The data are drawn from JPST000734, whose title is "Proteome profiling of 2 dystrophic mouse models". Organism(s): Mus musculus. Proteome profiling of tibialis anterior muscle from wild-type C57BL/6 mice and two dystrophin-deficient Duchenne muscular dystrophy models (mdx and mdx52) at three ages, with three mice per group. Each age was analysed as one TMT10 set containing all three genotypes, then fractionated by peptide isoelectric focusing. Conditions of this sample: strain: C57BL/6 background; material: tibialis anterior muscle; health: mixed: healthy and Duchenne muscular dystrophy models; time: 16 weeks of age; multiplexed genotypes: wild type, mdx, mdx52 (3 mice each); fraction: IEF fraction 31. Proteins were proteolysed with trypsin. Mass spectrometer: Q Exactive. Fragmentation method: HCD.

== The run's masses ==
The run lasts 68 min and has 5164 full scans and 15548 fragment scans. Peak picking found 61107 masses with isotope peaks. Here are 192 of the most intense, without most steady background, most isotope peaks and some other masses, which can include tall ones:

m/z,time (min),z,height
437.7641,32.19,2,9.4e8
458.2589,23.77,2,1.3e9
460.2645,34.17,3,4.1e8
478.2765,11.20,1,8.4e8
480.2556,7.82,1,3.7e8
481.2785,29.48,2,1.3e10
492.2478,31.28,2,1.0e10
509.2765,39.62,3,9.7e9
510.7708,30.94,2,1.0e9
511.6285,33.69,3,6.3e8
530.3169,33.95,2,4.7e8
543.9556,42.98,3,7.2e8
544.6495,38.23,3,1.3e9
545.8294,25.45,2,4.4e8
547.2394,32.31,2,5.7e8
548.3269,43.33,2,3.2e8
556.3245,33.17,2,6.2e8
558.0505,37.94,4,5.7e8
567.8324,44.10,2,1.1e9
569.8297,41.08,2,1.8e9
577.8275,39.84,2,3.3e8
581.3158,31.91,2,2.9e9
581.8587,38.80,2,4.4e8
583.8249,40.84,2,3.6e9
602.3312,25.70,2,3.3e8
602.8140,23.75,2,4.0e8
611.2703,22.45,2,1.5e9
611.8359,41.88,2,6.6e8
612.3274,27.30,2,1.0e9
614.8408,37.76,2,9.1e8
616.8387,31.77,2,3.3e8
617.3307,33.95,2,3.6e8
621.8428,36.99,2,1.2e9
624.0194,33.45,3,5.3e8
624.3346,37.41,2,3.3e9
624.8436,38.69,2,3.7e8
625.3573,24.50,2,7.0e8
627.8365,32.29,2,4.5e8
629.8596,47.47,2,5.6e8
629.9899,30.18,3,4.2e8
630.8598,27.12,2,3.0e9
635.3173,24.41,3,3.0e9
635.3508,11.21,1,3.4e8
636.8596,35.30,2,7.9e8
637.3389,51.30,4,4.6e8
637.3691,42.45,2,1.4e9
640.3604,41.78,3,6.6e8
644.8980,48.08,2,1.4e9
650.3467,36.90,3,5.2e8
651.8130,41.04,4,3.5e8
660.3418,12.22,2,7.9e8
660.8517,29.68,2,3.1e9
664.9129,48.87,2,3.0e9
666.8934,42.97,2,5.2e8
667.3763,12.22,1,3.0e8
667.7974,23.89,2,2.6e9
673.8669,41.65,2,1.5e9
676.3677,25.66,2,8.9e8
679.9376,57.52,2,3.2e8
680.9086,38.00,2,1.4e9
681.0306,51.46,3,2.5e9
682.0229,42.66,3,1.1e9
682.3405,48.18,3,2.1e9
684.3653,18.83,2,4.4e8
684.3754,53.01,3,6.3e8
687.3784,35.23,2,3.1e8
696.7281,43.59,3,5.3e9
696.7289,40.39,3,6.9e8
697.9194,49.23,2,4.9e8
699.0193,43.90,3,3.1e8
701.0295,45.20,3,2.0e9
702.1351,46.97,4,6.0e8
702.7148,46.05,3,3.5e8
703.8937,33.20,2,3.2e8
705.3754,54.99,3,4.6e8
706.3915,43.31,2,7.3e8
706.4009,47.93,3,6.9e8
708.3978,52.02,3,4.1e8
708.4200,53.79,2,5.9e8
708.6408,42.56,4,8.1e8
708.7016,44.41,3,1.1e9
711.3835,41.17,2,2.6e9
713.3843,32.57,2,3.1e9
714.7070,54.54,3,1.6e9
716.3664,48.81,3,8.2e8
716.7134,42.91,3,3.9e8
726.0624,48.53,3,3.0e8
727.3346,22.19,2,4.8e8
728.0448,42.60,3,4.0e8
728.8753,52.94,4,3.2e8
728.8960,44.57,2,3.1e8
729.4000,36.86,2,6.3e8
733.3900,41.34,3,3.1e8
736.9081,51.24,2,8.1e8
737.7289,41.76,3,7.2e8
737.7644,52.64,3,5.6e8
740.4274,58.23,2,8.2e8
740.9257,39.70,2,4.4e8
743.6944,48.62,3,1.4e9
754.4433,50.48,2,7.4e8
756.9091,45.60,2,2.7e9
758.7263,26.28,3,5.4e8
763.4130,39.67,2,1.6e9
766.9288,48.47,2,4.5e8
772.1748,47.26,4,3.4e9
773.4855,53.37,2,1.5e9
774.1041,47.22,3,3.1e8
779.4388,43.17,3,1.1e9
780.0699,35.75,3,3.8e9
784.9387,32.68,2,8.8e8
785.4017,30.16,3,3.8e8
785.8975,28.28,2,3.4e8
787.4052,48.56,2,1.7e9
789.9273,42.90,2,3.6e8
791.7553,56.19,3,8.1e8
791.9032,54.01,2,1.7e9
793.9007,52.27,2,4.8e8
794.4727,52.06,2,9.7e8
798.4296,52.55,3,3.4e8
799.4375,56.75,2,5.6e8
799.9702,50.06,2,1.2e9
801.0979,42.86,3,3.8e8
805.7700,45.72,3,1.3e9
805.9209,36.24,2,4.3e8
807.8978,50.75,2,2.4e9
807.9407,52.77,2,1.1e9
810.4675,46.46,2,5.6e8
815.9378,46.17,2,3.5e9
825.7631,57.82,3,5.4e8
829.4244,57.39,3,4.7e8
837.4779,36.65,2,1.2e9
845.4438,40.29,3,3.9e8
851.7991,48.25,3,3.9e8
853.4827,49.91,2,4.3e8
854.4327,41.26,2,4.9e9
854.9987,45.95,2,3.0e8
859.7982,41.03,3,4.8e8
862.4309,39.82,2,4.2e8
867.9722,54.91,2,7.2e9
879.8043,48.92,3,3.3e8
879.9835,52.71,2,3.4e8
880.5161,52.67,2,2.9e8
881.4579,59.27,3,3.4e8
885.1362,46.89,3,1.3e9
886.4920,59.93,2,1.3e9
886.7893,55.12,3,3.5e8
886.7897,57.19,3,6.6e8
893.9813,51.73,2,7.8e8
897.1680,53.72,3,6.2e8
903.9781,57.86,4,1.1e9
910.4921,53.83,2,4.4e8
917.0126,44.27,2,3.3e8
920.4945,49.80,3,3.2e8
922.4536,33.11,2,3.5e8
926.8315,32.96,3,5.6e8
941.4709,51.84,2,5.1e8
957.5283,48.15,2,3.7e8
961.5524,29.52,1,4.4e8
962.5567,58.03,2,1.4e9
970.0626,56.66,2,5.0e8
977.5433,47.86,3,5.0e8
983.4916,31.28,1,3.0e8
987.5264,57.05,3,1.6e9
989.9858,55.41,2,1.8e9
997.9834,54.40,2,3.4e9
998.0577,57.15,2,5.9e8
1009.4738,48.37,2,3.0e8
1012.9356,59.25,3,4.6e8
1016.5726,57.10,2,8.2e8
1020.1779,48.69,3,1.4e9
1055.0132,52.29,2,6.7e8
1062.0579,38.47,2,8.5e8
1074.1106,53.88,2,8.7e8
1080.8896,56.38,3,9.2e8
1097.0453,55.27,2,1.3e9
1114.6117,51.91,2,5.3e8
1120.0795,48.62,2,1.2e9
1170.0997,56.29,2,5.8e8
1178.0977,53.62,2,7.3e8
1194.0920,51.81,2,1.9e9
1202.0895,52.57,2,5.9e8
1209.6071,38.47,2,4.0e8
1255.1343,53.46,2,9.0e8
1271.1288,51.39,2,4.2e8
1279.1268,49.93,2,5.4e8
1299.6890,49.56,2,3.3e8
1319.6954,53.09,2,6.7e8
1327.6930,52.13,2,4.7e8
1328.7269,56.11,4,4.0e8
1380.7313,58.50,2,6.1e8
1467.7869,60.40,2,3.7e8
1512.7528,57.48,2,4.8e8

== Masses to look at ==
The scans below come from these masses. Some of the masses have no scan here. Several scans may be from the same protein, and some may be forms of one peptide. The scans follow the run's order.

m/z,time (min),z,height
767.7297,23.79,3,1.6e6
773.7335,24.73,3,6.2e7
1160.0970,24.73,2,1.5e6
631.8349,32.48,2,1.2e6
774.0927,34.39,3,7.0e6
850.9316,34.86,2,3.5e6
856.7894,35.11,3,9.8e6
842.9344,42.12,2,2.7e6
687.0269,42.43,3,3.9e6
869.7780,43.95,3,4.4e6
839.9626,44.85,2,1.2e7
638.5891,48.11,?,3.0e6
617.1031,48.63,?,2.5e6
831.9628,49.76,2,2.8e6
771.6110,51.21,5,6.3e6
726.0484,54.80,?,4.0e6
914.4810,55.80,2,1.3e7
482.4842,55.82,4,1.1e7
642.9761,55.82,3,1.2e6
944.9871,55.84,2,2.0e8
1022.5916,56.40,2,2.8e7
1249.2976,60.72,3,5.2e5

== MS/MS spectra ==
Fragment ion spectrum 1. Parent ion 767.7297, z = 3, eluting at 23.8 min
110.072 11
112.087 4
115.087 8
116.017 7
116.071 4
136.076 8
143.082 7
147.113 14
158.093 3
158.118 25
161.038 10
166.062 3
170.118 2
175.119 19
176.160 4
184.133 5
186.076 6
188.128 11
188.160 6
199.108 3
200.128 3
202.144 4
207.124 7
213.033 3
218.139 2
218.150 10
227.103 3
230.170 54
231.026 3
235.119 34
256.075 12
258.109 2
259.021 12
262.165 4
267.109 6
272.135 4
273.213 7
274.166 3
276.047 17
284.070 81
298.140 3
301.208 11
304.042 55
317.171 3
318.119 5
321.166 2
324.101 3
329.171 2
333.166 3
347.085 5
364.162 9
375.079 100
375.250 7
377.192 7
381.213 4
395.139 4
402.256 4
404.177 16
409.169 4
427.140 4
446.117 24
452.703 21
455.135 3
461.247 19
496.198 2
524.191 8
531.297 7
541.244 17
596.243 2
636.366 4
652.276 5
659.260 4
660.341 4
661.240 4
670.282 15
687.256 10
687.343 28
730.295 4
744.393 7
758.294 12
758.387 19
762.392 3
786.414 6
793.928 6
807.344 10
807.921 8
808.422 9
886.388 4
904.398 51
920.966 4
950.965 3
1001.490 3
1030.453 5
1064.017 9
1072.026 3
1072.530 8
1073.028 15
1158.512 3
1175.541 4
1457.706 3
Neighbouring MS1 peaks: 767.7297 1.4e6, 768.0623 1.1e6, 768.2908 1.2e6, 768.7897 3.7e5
Potential peptides:
* [+229.1629]-ATEED[-18.0106]GSEQK[+229.1629]VPEATNR	0.75
* [+229.1629]-ATEEDGS[-18.0106]EQK[+229.1629]VPEATNR	0.10
* [+229.1629]-ATEEDGSE[-18.0106]QK[+229.1629]VPEATNR	0.05
Same sequence; the site is what is uncertain.
From: Antithrombin-III (Serpinc1, P32261)
Peak labels under the best match: 175.119 y1 | 461.247 y4 | 687.343 y6 | 786.414 y7 | 636.366 y9++ | 301.208 b1 | 402.256 b2 | 531.297 b3 | 660.341 b4 | 1030.453 b8 | 1158.512 b9 | 758.387 b10++ | 807.921 b11++ | 920.966 b13++ | 158.093 y1-NH3 | 272.135 y2-NH3 | 273.213 a1 | 112.087 imm(R-NH3) | 230.170 intact tag | 808.422 b11++ isotope

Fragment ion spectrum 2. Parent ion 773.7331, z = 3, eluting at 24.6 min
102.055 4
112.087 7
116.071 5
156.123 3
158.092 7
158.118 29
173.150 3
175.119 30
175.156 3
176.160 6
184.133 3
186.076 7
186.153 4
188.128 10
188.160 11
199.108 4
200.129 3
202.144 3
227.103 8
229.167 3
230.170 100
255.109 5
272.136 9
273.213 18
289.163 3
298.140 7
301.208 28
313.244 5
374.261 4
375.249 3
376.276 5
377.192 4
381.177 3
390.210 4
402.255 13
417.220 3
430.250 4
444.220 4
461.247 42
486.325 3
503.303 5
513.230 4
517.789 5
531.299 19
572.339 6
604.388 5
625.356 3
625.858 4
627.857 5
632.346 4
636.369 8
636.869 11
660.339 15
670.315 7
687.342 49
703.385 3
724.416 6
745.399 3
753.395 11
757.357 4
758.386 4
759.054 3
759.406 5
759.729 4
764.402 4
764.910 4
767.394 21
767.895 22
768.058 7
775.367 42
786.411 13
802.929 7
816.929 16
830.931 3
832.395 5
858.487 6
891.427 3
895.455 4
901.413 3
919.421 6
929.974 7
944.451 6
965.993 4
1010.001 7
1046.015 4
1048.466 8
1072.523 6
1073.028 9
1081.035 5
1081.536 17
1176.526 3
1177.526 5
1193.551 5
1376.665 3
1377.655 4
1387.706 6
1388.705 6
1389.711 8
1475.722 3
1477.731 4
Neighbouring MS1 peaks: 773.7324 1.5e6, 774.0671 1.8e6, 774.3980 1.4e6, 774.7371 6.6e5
Potential peptides:
* [+229.1629]-ATEEDGSEQK[+229.1629]VPEATNR	0.99
From: Antithrombin-III (Serpinc1, P32261)
Peak labels: 175.119 y1 | 289.163 y2 | 390.210 y3 | 461.247 y4 | 687.342 y6 | 786.411 y7 | 572.339 y8++ | 636.369 y9++ | 1010.001 y16++ | 301.208 b1 | 402.255 b2 | 531.299 b3 | 660.339 b4 | 775.367 b5 | 832.395 b6 | 919.421 b7 | 1048.466 b8 | 1176.526 b9 | 767.394 b10++ | 816.929 b11++ | 929.974 b13++ | 158.092 y1-NH3 | 272.136 y2-NH3 | 444.220 y4-NH3 | 670.315 y6-NH3 | 627.857 y9-NH3++ | 764.402 y12-NH3++ | 757.357 b5-H2O | 901.413 b7-H2O | 758.386 b10-H2O++ | 273.213 a1 | 374.261 a2 | 503.303 a3 | 632.346 a4 | 891.427 a7 | 768.058 parent-NH3+++ | 199.108 internal PE-CO | 227.103 internal PE | 298.140 internal PEA | 486.325 internal QK[+229.1629] | 513.230 internal PEATN | 102.055 imm(E) | 112.087 imm(R-NH3) | 230.170 intact tag | 636.869 y9++ isotope | 764.910 y12-NH3++ isotope | 767.895 b10++ isotope | 1177.526 b9 isotope

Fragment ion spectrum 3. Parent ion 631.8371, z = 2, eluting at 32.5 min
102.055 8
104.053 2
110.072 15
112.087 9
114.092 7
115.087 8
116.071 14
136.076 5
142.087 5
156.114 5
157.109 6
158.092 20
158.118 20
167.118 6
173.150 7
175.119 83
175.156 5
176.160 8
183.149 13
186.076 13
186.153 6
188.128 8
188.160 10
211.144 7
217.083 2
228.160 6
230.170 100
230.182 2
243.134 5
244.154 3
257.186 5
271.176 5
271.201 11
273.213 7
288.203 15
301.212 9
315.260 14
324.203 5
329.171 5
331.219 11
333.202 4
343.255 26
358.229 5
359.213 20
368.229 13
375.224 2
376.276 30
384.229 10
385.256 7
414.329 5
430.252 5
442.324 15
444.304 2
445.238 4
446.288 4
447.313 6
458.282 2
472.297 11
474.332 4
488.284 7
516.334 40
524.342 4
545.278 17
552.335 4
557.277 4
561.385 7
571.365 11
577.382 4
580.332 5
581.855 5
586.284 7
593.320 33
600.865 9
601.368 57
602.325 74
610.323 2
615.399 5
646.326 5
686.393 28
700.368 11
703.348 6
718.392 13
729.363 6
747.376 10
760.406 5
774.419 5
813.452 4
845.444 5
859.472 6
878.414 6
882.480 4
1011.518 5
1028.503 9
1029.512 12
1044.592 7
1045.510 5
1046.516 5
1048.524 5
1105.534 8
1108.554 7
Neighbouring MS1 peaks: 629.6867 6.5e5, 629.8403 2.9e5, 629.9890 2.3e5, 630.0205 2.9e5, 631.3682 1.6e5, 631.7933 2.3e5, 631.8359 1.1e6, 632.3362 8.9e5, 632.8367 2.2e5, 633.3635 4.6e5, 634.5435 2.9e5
Potential peptides:
* [+229.1629]-AEDTTMPIR	0.99
From: Heterochromatin protein 1-binding protein 3 (Hp1bp3, Q3TEA8)
Peak labels: 175.119 y1 | 288.203 y2 | 385.256 y3 | 718.392 y6 | 430.252 b2 | 545.278 b3 | 646.326 b4 | 747.376 b5 | 878.414 b6 | 157.109 y1-H2O | 158.092 y1-NH3 | 271.176 y2-NH3 | 368.229 y3-NH3 | 729.363 b5-H2O | 273.213 a1 | 102.055 imm(E) | 104.053 imm(M) | 112.087 imm(R-NH3) | 230.170 intact tag

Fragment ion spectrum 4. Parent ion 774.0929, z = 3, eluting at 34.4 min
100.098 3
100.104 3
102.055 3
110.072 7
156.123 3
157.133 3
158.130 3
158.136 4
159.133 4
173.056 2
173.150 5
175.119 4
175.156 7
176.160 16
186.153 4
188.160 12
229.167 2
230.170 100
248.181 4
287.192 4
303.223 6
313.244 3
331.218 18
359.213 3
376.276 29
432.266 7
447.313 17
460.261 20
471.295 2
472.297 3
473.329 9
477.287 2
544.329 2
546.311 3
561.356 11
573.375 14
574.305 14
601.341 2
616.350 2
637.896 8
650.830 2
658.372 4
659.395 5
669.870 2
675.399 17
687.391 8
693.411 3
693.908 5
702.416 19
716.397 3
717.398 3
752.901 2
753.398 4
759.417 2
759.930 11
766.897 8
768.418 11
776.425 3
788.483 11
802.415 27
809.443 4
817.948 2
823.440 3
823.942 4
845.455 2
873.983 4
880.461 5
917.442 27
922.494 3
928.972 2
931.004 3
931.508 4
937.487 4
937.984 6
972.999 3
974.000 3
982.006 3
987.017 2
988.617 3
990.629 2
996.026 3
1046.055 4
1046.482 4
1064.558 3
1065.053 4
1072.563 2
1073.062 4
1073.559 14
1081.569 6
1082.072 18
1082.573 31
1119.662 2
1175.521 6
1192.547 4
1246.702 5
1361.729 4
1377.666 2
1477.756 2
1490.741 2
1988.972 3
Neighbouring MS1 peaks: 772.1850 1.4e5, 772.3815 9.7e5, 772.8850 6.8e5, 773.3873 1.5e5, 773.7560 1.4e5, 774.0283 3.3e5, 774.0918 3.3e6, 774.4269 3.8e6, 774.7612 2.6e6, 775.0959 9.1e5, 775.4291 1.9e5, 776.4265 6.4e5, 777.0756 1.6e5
Potential peptides:
* [+229.1629]-TENLDDEEK[+229.1629]LNNAK[+229.1629]	0.99
From: Plastin-2 (Lcp1, Q61233)
Peak labels: 376.276 y1 | 447.313 y2 | 561.356 y3 | 675.399 y4 | 788.483 y5 | 573.375 y6++ | 637.896 y7++ | 702.416 y8++ | 759.930 y9++ | 873.983 y11++ | 931.004 y12++ | 331.218 b1 | 460.261 b2 | 574.305 b3 | 687.391 b4 | 802.415 b5 | 917.442 b6 | 1046.482 b7 | 1175.521 b8 | 766.897 b9++ | 823.440 b10++ | 880.461 b11++ | 937.487 b12++ | 972.999 b13++ | 544.329 y3-NH3 | 658.372 y4-NH3 | 693.411 y8-H2O++ | 693.908 y8-NH3++ | 922.494 y12-NH3++ | 987.017 y13-NH3++ | 928.972 b12-NH3++ | 303.223 a1 | 432.266 a2 | 546.311 a3 | 659.395 a4 | 768.418 parent-NH3+++ | 616.350 internal EEK[+229.1629] | 102.055 imm(E) | 230.170 intact tag | 823.942 b10++ isotope | 931.508 y12++ isotope | 937.984 b12++ isotope

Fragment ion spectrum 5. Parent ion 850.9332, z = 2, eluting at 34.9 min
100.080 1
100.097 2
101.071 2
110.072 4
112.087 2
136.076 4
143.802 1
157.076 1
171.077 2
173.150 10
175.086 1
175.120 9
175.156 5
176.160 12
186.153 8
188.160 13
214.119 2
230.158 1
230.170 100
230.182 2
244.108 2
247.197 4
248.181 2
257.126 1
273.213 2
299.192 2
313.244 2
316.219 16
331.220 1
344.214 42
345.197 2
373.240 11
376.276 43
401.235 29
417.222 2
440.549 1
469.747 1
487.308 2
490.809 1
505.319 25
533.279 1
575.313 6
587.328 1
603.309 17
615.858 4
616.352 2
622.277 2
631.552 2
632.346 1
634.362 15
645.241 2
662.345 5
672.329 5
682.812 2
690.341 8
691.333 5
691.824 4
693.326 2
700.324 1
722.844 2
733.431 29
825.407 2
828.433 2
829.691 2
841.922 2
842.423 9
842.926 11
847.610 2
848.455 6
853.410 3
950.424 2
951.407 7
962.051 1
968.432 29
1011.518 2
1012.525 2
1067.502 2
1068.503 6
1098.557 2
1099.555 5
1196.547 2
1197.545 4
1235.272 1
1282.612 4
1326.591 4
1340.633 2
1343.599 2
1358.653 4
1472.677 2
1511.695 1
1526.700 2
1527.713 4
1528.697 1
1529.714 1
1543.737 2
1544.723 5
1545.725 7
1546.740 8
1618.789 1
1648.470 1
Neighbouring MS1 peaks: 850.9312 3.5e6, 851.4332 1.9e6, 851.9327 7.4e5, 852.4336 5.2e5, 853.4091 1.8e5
Potential peptides:
* [+229.1629]-NGW[+15.9949]SYDVEEK[+229.1629]	0.75
From: NADH dehydrogenase [ubiquinone] iron-sulfur protein 4, mitochondrial (Ndufs4, Q9CXZ1), if the peptide is right
Peak labels: 376.276 y1 | 505.319 y2 | 634.362 y3 | 733.431 y4 | 848.455 y5 | 1011.518 y6 | 1098.557 y7 | 344.214 b1 | 401.235 b2 | 603.309 b3 | 690.341 b4 | 853.410 b5 | 968.432 b6 | 1067.502 b7 | 1196.547 b8 | 487.308 y2-H2O | 616.352 y3-H2O | 1282.612 y8-H2O | 1340.633 y9-NH3 | 672.329 b4-H2O | 950.424 b6-H2O | 951.407 b6-NH3 | 316.219 a1 | 373.240 a2 | 575.313 a3 | 662.345 a4 | 825.407 a5 | 841.922 parent-H2O++ | 842.423 parent-NH3++ | 136.076 imm(Y) | 230.170 intact tag | 842.926 parent-NH3++ isotope | 1012.525 y6 isotope

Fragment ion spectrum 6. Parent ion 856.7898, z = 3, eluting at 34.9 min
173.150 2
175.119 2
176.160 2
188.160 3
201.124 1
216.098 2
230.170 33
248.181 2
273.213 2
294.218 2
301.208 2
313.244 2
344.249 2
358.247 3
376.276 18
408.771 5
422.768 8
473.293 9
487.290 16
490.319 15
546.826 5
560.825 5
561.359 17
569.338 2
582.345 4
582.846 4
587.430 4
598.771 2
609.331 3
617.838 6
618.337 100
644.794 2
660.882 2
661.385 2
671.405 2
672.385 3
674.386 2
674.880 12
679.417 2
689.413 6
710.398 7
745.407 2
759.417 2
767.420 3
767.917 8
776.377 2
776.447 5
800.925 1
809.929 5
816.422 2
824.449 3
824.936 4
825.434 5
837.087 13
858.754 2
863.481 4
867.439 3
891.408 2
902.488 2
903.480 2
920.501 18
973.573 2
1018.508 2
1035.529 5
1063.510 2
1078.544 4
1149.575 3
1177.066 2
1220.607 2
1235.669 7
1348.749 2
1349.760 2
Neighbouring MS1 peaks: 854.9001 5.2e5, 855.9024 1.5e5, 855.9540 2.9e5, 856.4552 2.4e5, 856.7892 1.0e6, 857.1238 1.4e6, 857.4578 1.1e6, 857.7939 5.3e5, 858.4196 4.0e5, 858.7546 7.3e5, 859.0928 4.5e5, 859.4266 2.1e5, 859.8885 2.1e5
Potential peptides:
* [+229.1629]-K[+229.1629]QEEFDIANN[+0.9840]GSSQANK[+229.1629]	0.99
From: Tripeptidyl-peptidase 2 (Tpp2, Q64514)
Peak labels: 376.276 y1 | 490.319 y2 | 561.359 y3 | 689.413 y4 | 776.447 y5 | 863.481 y6 | 920.501 y7 | 1035.529 y8 | 1149.575 y9 | 1220.607 y10 | 587.430 b1 | 294.218 b1++ | 358.247 b2++ | 422.768 b3++ | 973.573 b4 | 487.290 b4++ | 560.825 b5++ | 1235.669 b6 | 618.337 b6++ | 1348.749 b7 | 674.880 b7++ | 710.398 b8++ | 767.420 b9++ | 824.936 b10++ | 473.293 y2-NH3 | 671.405 y4-H2O | 672.385 y4-NH3 | 759.417 y5-NH3 | 902.488 y7-H2O | 903.480 y7-NH3 | 1018.508 y8-NH3 | 609.331 b6-H2O++ | 816.422 b10-NH3++ | 216.098 internal SQ | 230.170 intact tag | 825.434 b10++ isotope | 1349.760 b7 isotope

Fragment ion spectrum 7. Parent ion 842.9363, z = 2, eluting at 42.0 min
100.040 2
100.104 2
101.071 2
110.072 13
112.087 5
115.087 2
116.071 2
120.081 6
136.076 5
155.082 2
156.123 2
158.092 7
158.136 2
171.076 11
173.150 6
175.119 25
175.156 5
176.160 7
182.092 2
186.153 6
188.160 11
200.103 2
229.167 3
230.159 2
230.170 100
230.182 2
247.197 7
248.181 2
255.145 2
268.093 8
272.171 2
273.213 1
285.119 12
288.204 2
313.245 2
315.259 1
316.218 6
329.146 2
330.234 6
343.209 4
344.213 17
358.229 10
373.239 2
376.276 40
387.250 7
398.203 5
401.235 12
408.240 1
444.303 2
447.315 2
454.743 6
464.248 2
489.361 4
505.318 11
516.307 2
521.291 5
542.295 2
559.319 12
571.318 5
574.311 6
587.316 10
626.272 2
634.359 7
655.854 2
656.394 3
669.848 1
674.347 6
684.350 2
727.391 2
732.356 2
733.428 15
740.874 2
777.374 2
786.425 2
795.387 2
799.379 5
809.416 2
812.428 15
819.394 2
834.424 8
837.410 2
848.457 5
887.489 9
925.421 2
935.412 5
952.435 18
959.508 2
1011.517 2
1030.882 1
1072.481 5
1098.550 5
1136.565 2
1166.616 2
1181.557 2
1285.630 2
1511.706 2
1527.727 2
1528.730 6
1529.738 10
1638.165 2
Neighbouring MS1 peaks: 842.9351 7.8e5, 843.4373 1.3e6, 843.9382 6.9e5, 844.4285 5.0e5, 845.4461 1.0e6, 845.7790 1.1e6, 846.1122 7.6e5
Potential peptides:
* [+229.1629]-NGWSYDVEEK[+229.1629]	0.99
From: NADH dehydrogenase [ubiquinone] iron-sulfur protein 4, mitochondrial (Ndufs4, Q9CXZ1)
Peak labels: 376.276 y1 | 505.318 y2 | 634.359 y3 | 733.428 y4 | 848.457 y5 | 1011.517 y6 | 1098.550 y7 | 344.213 b1 | 401.235 b2 | 587.316 b3 | 674.347 b4 | 837.410 b5 | 952.435 b6 | 819.394 b5-H2O | 935.412 b6-NH3 | 316.218 a1 | 373.239 a2 | 559.319 a3 | 809.416 a5 | 834.424 parent-NH3++ | 136.076 imm(Y) | 230.170 intact tag

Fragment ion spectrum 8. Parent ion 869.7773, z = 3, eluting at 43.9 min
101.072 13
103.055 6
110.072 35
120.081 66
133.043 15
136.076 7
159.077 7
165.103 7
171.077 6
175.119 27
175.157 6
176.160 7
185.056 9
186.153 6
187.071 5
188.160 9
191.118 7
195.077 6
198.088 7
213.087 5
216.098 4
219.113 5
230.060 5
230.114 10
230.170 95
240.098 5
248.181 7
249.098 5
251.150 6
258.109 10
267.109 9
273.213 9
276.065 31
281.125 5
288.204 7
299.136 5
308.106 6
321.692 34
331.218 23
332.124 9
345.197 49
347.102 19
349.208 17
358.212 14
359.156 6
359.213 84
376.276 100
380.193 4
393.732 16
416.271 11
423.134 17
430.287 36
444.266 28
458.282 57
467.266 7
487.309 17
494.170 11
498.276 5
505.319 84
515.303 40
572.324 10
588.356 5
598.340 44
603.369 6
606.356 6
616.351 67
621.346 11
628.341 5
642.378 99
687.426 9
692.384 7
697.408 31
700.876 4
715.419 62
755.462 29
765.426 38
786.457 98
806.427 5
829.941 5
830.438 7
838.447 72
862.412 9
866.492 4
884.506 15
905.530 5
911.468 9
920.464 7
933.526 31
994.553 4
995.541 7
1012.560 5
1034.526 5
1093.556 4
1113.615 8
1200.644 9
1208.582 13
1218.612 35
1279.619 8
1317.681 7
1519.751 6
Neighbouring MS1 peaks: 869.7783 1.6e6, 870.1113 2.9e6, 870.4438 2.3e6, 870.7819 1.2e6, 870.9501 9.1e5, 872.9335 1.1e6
Potential peptides:
* [+229.1629]-DVATVAFC[+57.0215]DAQSTQEIHEK[+229.1629]	0.99
From: C-terminal-binding protein 1 (Ctbp1, O88712)
Peak labels: 376.276 y1 | 505.319 y2 | 642.378 y3 | 321.692 y3++ | 755.462 y4 | 884.506 y5 | 1012.560 y6 | 1113.615 y7 | 1200.644 y8 | 345.197 b1 | 444.266 b2 | 515.303 b3 | 616.351 b4 | 715.419 b5 | 786.457 b6 | 933.526 b7 | 1093.556 b8 | 1208.582 b9 | 1279.619 b10 | 866.492 y5-H2O | 994.553 y6-H2O | 995.541 y6-NH3 | 498.276 y6-NH3++ | 598.340 b4-H2O | 697.408 b5-H2O | 416.271 a2 | 487.309 a3 | 588.356 a4 | 687.426 a5 | 905.530 a7 | 159.077 internal DA-CO | 187.071 internal DA | 191.118 internal AF-CO | 198.088 internal QS-H2O | 216.098 internal QS | 219.113 internal AF | 230.114 internal TQ | 240.098 internal QE-H2O | 249.098 internal HE-H2O | 251.150 internal IH | 258.109 internal QE | 267.109 internal HE | 276.065 internal C[+57.0215]D | 308.106 internal FC[+57.0215] | 347.102 internal C[+57.0215]DA | 359.156 internal TQE | 380.193 internal EIH | 423.134 internal FC[+57.0215]D | 494.170 internal AFC[+57.0215]D | 101.072 imm(Q) | 110.072 imm(H) | 120.081 imm(F) | 133.043 imm(C(cam)) | 230.170 intact tag

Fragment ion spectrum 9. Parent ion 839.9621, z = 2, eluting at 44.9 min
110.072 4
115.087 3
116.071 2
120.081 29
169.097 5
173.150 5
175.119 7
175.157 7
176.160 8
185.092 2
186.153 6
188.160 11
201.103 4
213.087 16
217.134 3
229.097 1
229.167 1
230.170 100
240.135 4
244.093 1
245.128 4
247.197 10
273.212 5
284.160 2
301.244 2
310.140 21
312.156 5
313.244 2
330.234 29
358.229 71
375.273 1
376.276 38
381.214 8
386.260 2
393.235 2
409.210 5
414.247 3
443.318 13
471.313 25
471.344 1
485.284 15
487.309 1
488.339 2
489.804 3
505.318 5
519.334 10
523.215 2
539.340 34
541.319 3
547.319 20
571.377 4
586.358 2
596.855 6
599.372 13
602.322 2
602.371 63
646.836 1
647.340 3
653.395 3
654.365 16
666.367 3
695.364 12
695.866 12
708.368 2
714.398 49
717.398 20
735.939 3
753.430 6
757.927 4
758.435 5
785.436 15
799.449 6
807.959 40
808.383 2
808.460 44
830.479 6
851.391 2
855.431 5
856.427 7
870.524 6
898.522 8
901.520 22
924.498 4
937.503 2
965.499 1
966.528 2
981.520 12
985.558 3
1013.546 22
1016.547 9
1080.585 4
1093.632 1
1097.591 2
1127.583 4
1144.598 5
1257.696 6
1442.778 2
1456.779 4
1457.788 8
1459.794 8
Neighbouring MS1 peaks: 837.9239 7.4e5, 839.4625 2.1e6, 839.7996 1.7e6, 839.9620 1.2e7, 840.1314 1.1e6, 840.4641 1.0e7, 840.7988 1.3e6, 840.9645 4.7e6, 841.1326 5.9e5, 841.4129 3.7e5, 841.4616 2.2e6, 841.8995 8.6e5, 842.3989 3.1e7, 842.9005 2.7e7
Potential peptides:
* [+229.1629]-QIQDAIDM[+15.9949]E[+14.0157]K[+229.1629]	0.90
From: ATP synthase peripheral stalk subunit b, mitochondrial (Atp5pb, Q9CQQ7)
Peak labels: 376.276 y1 | 519.334 y2 | 666.367 y3 | 358.229 b1 | 471.313 b2 | 599.372 b3 | 714.398 b4 | 785.436 b5 | 898.522 b6 | 1013.546 b7 | 602.371 y3-CH4SO | 717.398 y4-CH4SO | 830.479 y5-CH4SO | 901.520 y6-CH4SO | 1016.547 y7-CH4SO | 1144.598 y8-CH4SO | 1257.696 y9-CH4SO | 330.234 a1 | 443.318 a2 | 571.377 a3 | 870.524 a6 | 985.558 a7 | 807.959 parent-CH4SO++ | 230.170 intact tag | 808.460 parent-CH4SO++ isotope

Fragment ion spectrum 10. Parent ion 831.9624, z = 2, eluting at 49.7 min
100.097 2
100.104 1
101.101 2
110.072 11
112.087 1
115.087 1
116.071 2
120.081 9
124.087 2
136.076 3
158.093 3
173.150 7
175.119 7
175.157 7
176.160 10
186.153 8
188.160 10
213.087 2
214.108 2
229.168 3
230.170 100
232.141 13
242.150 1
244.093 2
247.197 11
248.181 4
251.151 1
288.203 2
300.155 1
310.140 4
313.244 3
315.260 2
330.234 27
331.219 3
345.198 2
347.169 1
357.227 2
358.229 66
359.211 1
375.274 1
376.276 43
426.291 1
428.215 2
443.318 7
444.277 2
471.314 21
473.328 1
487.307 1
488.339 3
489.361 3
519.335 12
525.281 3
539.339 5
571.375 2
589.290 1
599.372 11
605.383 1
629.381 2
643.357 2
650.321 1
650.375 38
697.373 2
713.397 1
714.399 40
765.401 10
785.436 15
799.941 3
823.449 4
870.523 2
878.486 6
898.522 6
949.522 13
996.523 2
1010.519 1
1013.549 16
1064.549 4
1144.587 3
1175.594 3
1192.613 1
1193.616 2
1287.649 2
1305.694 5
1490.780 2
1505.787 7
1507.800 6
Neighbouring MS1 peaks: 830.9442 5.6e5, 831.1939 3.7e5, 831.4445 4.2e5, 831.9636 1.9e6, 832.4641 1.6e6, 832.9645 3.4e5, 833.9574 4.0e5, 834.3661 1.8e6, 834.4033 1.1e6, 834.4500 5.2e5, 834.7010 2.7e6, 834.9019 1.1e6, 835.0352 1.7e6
Against scan 9, this peptide measures about 16.00 Da lighter. The peaks in common include that scan's b2, b3, b4, b5, b6, b7, y1 and y2. Moved by the same mass: that scan's y3 to 650.375.
Potential peptides:
* [+229.1629]-QIQDAIDME[+14.0157]K[+229.1629]	0.90
From: ATP synthase peripheral stalk subunit b, mitochondrial (Atp5pb, Q9CQQ7)
Peak labels: 376.276 y1 | 519.335 y2 | 650.375 y3 | 765.401 y4 | 878.486 y5 | 949.522 y6 | 1064.549 y7 | 1192.613 y8 | 1305.694 y9 | 358.229 b1 | 471.314 b2 | 599.372 b3 | 714.399 b4 | 785.436 b5 | 898.522 b6 | 1013.549 b7 | 1144.587 b8 | 1287.649 b9 | 697.373 b4-NH3 | 996.523 b7-NH3 | 330.234 a1 | 443.318 a2 | 571.375 a3 | 870.523 a6 | 823.449 parent-NH3++ | 242.150 internal IQ | 244.093 internal QD | 300.155 internal DAI | 428.215 internal IQDA | 230.170 intact tag

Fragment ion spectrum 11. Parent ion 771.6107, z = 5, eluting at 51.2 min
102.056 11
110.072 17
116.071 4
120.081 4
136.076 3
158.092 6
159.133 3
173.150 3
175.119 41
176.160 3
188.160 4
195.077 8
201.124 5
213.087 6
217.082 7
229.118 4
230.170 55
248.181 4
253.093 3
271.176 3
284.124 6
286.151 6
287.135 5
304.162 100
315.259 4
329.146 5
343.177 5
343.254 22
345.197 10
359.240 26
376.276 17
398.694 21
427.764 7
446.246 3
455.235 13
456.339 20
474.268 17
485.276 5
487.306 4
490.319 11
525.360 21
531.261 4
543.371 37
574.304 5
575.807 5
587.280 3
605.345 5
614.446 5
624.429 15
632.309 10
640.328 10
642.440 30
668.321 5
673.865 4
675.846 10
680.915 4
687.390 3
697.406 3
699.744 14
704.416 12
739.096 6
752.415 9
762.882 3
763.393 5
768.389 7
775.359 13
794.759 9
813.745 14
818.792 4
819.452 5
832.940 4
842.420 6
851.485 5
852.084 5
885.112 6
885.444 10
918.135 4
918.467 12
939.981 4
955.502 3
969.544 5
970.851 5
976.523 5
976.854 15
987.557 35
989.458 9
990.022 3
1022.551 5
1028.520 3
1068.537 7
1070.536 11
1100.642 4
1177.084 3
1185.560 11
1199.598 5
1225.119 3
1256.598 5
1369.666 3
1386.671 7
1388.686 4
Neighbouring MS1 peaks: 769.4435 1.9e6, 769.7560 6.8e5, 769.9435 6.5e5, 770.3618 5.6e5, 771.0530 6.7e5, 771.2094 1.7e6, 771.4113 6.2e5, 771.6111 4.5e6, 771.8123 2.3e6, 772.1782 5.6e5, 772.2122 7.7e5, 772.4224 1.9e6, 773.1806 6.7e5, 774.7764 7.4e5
Potential peptides:
* [+229.1629]-LISVETDIVVDHYK[+229.1629]EEK[+229.1629]FEDTSPADER isolated at M+2	0.99
From: Heat shock protein 75 kDa, mitochondrial (Trap1, Q9CQN1)
Peak labels: 175.119 y1 | 304.162 y2 | 587.280 y5 | 775.359 y7 | 813.745 y16+++ | 852.084 y17+++ | 885.112 y18+++ | 918.135 y19+++ | 343.254 b1 | 456.339 b2 | 543.371 b3 | 642.440 b4 | 987.557 b7 | 1100.642 b8 | 158.092 y1-NH3 | 286.151 y2-H2O | 287.135 y2-NH3 | 329.146 y6-NH3++ | 525.360 b3-H2O | 624.429 b4-H2O | 969.544 b7-H2O | 315.259 a1 | 614.446 a4 | 201.124 internal IS | 217.082 internal TD | 229.118 internal VE | 253.093 internal DH | 284.124 internal PAD | 487.306 internal K[+229.1629]E | 102.056 imm(E) | 110.072 imm(H) | 120.081 imm(F) | 136.076 imm(Y) | 230.170 intact tag | 885.444 y18+++ isotope | 918.467 y19+++ isotope

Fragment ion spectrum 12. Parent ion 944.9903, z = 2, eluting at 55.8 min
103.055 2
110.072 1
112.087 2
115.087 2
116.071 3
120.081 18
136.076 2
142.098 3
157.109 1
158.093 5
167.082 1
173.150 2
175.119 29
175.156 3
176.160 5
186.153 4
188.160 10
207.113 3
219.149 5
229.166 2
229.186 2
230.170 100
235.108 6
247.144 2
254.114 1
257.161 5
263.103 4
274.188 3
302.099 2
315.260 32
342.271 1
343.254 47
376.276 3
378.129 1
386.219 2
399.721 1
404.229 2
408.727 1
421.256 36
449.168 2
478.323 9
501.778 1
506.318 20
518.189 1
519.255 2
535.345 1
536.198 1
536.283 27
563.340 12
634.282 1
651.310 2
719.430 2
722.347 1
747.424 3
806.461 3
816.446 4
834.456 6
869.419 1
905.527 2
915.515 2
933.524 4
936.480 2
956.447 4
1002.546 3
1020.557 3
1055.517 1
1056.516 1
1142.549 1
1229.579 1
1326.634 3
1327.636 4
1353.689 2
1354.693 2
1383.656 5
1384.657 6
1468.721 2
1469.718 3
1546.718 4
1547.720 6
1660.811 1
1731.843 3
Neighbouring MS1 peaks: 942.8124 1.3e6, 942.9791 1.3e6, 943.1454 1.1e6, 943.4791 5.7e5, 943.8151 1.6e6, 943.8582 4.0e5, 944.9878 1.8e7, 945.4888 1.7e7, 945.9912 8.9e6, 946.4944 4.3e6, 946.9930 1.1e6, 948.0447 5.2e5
Potential peptides:
* [+229.1629]-LYGPSSVSFADDFVR	0.99
From: Serpin H1 (Serpinh1, P19324)
Peak labels: 175.119 y1 | 274.188 y2 | 421.256 y3 | 536.283 y4 | 651.310 y5 | 722.347 y6 | 869.419 y7 | 956.447 y8 | 1055.517 y9 | 1142.549 y10 | 1229.579 y11 | 1326.634 y12 | 1383.656 y13 | 1546.718 y14 | 343.254 b1 | 506.318 b2 | 563.340 b3 | 747.424 b5 | 834.456 b6 | 933.524 b7 | 1020.557 b8 | 1353.689 b11 | 1468.721 b12 | 157.109 y1-H2O | 158.093 y1-NH3 | 257.161 y2-NH3 | 404.229 y3-NH3 | 519.255 y4-NH3 | 634.282 y5-NH3 | 816.446 b6-H2O | 915.515 b7-H2O | 1002.546 b8-H2O | 315.260 a1 | 478.323 a2 | 535.345 a3 | 719.430 a5 | 806.461 a6 | 905.527 a7 | 936.480 parent-NH3++ | 207.113 internal SF-CO | 219.149 internal FV-CO | 235.108 internal SF | 247.144 internal FV | 263.103 internal DF | 302.099 internal ADD | 378.129 internal DDF | 449.168 internal FADD | 112.087 imm(R-NH3) | 120.081 imm(F) | 136.076 imm(Y) | 230.170 intact tag | 1056.516 y9 isotope | 1327.636 y12 isotope | 1354.693 b11 isotope | 1384.657 y13 isotope | 1469.718 b12 isotope | 1547.720 y14 isotope

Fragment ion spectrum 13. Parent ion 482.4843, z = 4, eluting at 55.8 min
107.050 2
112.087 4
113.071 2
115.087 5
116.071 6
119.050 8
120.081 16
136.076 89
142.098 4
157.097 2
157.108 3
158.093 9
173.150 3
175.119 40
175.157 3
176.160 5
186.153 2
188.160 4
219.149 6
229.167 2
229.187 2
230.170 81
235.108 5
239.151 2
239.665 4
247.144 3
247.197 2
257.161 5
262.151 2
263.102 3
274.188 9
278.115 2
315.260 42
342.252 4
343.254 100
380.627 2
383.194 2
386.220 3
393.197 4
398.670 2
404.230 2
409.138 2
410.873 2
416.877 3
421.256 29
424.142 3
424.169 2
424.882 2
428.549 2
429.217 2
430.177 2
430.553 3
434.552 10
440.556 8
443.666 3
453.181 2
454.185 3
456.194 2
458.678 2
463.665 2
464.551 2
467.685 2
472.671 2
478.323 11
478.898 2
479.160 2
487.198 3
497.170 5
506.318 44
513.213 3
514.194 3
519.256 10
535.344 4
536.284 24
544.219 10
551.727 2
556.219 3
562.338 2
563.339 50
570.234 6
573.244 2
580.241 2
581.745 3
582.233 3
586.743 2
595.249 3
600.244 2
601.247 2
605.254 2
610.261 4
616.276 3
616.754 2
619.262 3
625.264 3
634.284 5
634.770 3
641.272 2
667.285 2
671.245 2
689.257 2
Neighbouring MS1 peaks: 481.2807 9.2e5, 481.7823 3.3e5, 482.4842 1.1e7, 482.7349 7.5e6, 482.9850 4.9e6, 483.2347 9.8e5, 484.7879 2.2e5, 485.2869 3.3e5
Against scan 12, this peptide measures about 37.94 Da heavier. The peaks in common include that scan's b1, b2, b3, y1, y2, y3 and y4. Shifted by that mass: scan 12's y5 to 689.257.
Potential peptides:
* [+229.1629]-LYGPSSVSFADDFVR with a calcium ion in place of two protons (+37.947 Da) (unlocalised)	0.90
From: Serpin H1 (Serpinh1, P19324)
Peak labels: 175.119 y1 | 274.188 y2 | 421.256 y3 | 536.284 y4 | 689.257 y5 | 454.185 y7++ | 343.254 b1 | 506.318 b2 | 563.339 b3 | 157.108 y1-H2O | 158.093 y1-NH3 | 257.161 y2-NH3 | 404.230 y3-NH3 | 519.256 y4-NH3 | 671.245 y5-H2O | 581.745 y10-H2O++ | 582.233 y10-NH3++ | 625.264 y11-H2O++ | 315.260 a1 | 478.323 a2 | 535.344 a3 | 219.149 internal FV-CO | 235.108 internal SF | 247.144 internal FV | 263.102 internal DF | 112.087 imm(R-NH3) | 120.081 imm(F) | 136.076 imm(Y) | 230.170 intact tag

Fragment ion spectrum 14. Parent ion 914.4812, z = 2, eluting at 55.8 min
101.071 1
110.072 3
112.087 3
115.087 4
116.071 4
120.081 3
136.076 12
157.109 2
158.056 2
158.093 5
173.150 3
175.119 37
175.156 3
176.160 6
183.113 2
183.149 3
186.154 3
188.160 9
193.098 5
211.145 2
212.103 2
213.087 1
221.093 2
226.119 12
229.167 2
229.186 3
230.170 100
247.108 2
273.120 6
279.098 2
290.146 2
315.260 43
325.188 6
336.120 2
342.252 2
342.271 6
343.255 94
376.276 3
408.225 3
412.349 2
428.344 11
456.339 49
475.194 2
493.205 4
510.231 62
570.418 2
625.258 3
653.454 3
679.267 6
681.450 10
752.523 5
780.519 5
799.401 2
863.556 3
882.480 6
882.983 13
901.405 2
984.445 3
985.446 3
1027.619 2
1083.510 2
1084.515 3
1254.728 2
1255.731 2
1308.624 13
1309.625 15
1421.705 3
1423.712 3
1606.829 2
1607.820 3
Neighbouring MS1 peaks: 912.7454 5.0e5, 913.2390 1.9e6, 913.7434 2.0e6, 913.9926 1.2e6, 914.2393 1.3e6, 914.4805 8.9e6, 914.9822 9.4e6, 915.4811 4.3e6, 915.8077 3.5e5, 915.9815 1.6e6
Potential peptides:
* [+229.1629]-LLPQVM[+15.9949]YLDGYDR	0.99
From: Acidic leucine-rich nuclear phosphoprotein 32 family member A (Anp32a, O35381)
Peak labels: 175.119 y1 | 290.146 y2 | 510.231 y4 | 625.258 y5 | 901.405 y7 | 343.255 b1 | 456.339 b2 | 681.450 b4 | 780.519 b5 | 157.109 y1-H2O | 158.093 y1-NH3 | 273.120 y2-NH3 | 493.205 y4-NH3 | 984.445 y8-CH4SO | 1083.510 y9-CH4SO | 1308.624 y11-CH4SO | 1421.705 y12-CH4SO | 863.556 b6-CH4SO | 1254.728 b9-CH4SO | 315.260 a1 | 428.344 a2 | 653.454 a4 | 752.523 a5 | 882.480 parent-CH4SO++ | 183.149 internal LP-CO | 193.098 internal GY-CO | 211.145 internal LP | 221.093 internal GY | 226.119 internal PQ | 279.098 internal YD | 325.188 internal PQV | 336.120 internal DGY | 101.071 imm(Q) | 112.087 imm(R-NH3) | 136.076 imm(Y) | 230.170 intact tag | 882.983 parent-CH4SO++ isotope | 985.446 y8-CH4SO isotope | 1084.515 y9-CH4SO isotope | 1255.731 b9-CH4SO isotope | 1309.625 y11-CH4SO isotope

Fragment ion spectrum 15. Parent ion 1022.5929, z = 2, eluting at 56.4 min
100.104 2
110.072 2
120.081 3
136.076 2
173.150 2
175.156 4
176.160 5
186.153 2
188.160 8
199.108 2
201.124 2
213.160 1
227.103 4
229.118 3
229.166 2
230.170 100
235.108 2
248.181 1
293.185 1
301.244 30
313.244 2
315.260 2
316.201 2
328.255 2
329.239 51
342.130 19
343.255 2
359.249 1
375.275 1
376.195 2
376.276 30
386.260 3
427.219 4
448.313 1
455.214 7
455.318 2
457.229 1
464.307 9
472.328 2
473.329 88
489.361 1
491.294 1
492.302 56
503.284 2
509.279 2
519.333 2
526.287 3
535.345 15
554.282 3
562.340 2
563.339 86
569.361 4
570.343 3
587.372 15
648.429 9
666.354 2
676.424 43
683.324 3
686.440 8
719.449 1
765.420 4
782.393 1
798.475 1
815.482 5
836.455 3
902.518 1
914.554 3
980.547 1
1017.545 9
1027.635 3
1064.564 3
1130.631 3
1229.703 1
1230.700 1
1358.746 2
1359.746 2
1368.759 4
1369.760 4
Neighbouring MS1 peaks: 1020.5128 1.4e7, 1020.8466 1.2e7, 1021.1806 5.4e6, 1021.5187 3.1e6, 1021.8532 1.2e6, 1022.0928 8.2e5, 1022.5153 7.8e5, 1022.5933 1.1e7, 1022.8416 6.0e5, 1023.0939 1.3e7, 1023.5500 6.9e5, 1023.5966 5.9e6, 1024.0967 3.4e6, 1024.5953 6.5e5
Potential peptides:
* [+229.1629]-VYALPEDLVEVNPK[+229.1629]	0.99
From: Plastin-2 (Lcp1, Q61233)
Peak labels: 376.276 y1 | 473.329 y2 | 587.372 y3 | 686.440 y4 | 815.482 y5 | 914.554 y6 | 1027.635 y7 | 1368.759 y10 | 329.239 b1 | 492.302 b2 | 563.339 b3 | 676.424 b4 | 902.518 b6 | 1017.545 b7 | 1130.631 b8 | 1229.703 b9 | 1358.746 b10 | 359.249 y1-NH3 | 455.318 y2-H2O | 569.361 y3-H2O | 570.343 y3-NH3 | 301.244 a1 | 464.307 a2 | 535.345 a3 | 648.429 a4 | 199.108 internal PE-CO | 201.124 internal DL-CO | 213.160 internal LV | 227.103 internal PE | 229.118 internal DL | 235.108 internal YA | 342.130 internal PED | 455.214 internal LPED | 457.229 internal EDLV | 554.282 internal PEDLV | 683.324 internal PEDLVE | 136.076 imm(Y) | 230.170 intact tag | 1230.700 b9 isotope | 1359.746 b10 isotope | 1369.760 y10 isotope

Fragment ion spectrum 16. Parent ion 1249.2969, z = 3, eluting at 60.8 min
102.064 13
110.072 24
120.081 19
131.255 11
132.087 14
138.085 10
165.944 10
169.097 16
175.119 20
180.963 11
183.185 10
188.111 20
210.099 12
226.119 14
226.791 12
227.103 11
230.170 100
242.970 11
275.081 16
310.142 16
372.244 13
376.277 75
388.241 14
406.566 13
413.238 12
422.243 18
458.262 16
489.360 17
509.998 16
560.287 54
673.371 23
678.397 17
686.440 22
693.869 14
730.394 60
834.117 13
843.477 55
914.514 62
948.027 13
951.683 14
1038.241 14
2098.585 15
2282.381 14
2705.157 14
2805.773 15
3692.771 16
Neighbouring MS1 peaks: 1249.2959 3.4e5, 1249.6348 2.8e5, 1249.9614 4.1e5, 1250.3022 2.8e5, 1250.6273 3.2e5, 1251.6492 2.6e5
Potential peptides:
* [+229.1629]-SAGDLGIAVC[+57.0215]NVPAASVEETADSTLC[+57.0215]HILNLYR	0.90
From: C-terminal-binding protein 1 (Ctbp1, O88712)
Peak labels: 175.119 y1 | 678.397 y5 | 388.241 b2 | 560.287 b4 | 673.371 b5 | 730.394 b6 | 843.477 b7 | 914.514 b8 | 110.072 imm(H) | 230.170 intact tag

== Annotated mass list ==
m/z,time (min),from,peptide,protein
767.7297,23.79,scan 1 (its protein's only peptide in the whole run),[+229.1629]-ATEED[-18.0106]GSEQK[+229.1629]VPEATNR (site uncertain),Serpinc1 (rests on one peptide)
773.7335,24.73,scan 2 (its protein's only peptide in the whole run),[+229.1629]-ATEEDGSEQK[+229.1629]VPEATNR,Serpinc1 (rests on one peptide)
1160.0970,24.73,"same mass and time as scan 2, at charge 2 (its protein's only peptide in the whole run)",[+229.1629]-ATEEDGSEQK[+229.1629]VPEATNR,Serpinc1 (rests on one peptide)
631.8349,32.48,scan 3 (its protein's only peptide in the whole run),[+229.1629]-AEDTTMPIR,Hp1bp3 (rests on one peptide)
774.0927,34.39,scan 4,[+229.1629]-TENLDDEEK[+229.1629]LNNAK[+229.1629],Lcp1
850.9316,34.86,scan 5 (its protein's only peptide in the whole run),[+229.1629]-NGW[+15.9949]SYDVEEK[+229.1629] (uncertain),"Ndufs4, if the peptide is right (rests on one peptide)"
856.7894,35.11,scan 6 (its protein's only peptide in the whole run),[+229.1629]-K[+229.1629]QEEFDIANN[+0.9840]GSSQANK[+229.1629],Tpp2 (rests on one peptide)
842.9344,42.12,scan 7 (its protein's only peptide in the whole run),[+229.1629]-NGWSYDVEEK[+229.1629],Ndufs4 (rests on one peptide)
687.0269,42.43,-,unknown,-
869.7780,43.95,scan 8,[+229.1629]-DVATVAFC[+57.0215]DAQSTQEIHEK[+229.1629],Ctbp1
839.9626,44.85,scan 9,[+229.1629]-QIQDAIDM[+15.9949]E[+14.0157]K[+229.1629],Atp5pb
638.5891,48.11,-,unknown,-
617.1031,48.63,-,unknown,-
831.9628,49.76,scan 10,[+229.1629]-QIQDAIDME[+14.0157]K[+229.1629],Atp5pb
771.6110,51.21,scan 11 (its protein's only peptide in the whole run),[+229.1629]-LISVETDIVVDHYK[+229.1629]EEK[+229.1629]FEDTSPADER isolated at M+2,Trap1 (rests on one peptide)
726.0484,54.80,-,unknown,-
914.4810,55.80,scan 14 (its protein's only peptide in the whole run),[+229.1629]-LLPQVM[+15.9949]YLDGYDR,Anp32a (rests on one peptide)
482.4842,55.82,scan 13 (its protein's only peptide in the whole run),"[+229.1629]-LYGPSSVSFADDFVR and a calcium ion in place of two protons (+37.947 Da), position not fixed by the fragments",Serpinh1 (rests on one peptide)
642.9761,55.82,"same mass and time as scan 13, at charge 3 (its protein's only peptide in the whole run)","[+229.1629]-LYGPSSVSFADDFVR plus a calcium ion in place of two protons (+37.947 Da), site not determined",Serpinh1 (rests on one peptide)
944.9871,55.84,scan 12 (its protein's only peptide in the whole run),[+229.1629]-LYGPSSVSFADDFVR,Serpinh1 (rests on one peptide)
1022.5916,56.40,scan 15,[+229.1629]-VYALPEDLVEVNPK[+229.1629],Lcp1
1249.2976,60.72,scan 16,[+229.1629]-SAGDLGIAVC[+57.0215]NVPAASVEETADSTLC[+57.0215]HILNLYR,Ctbp1

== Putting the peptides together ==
- Scans 4 and 15: 2 peptides of Plastin-2 (Lcp1, Q61233). These scans cover residues 571-584 and 597-610 of its 627 residues.
- Scans 8 and 16: 2 peptides of C-terminal-binding protein 1 (Ctbp1, O88712). These scans cover residues 47-65 and 109-141 of its 441 residues.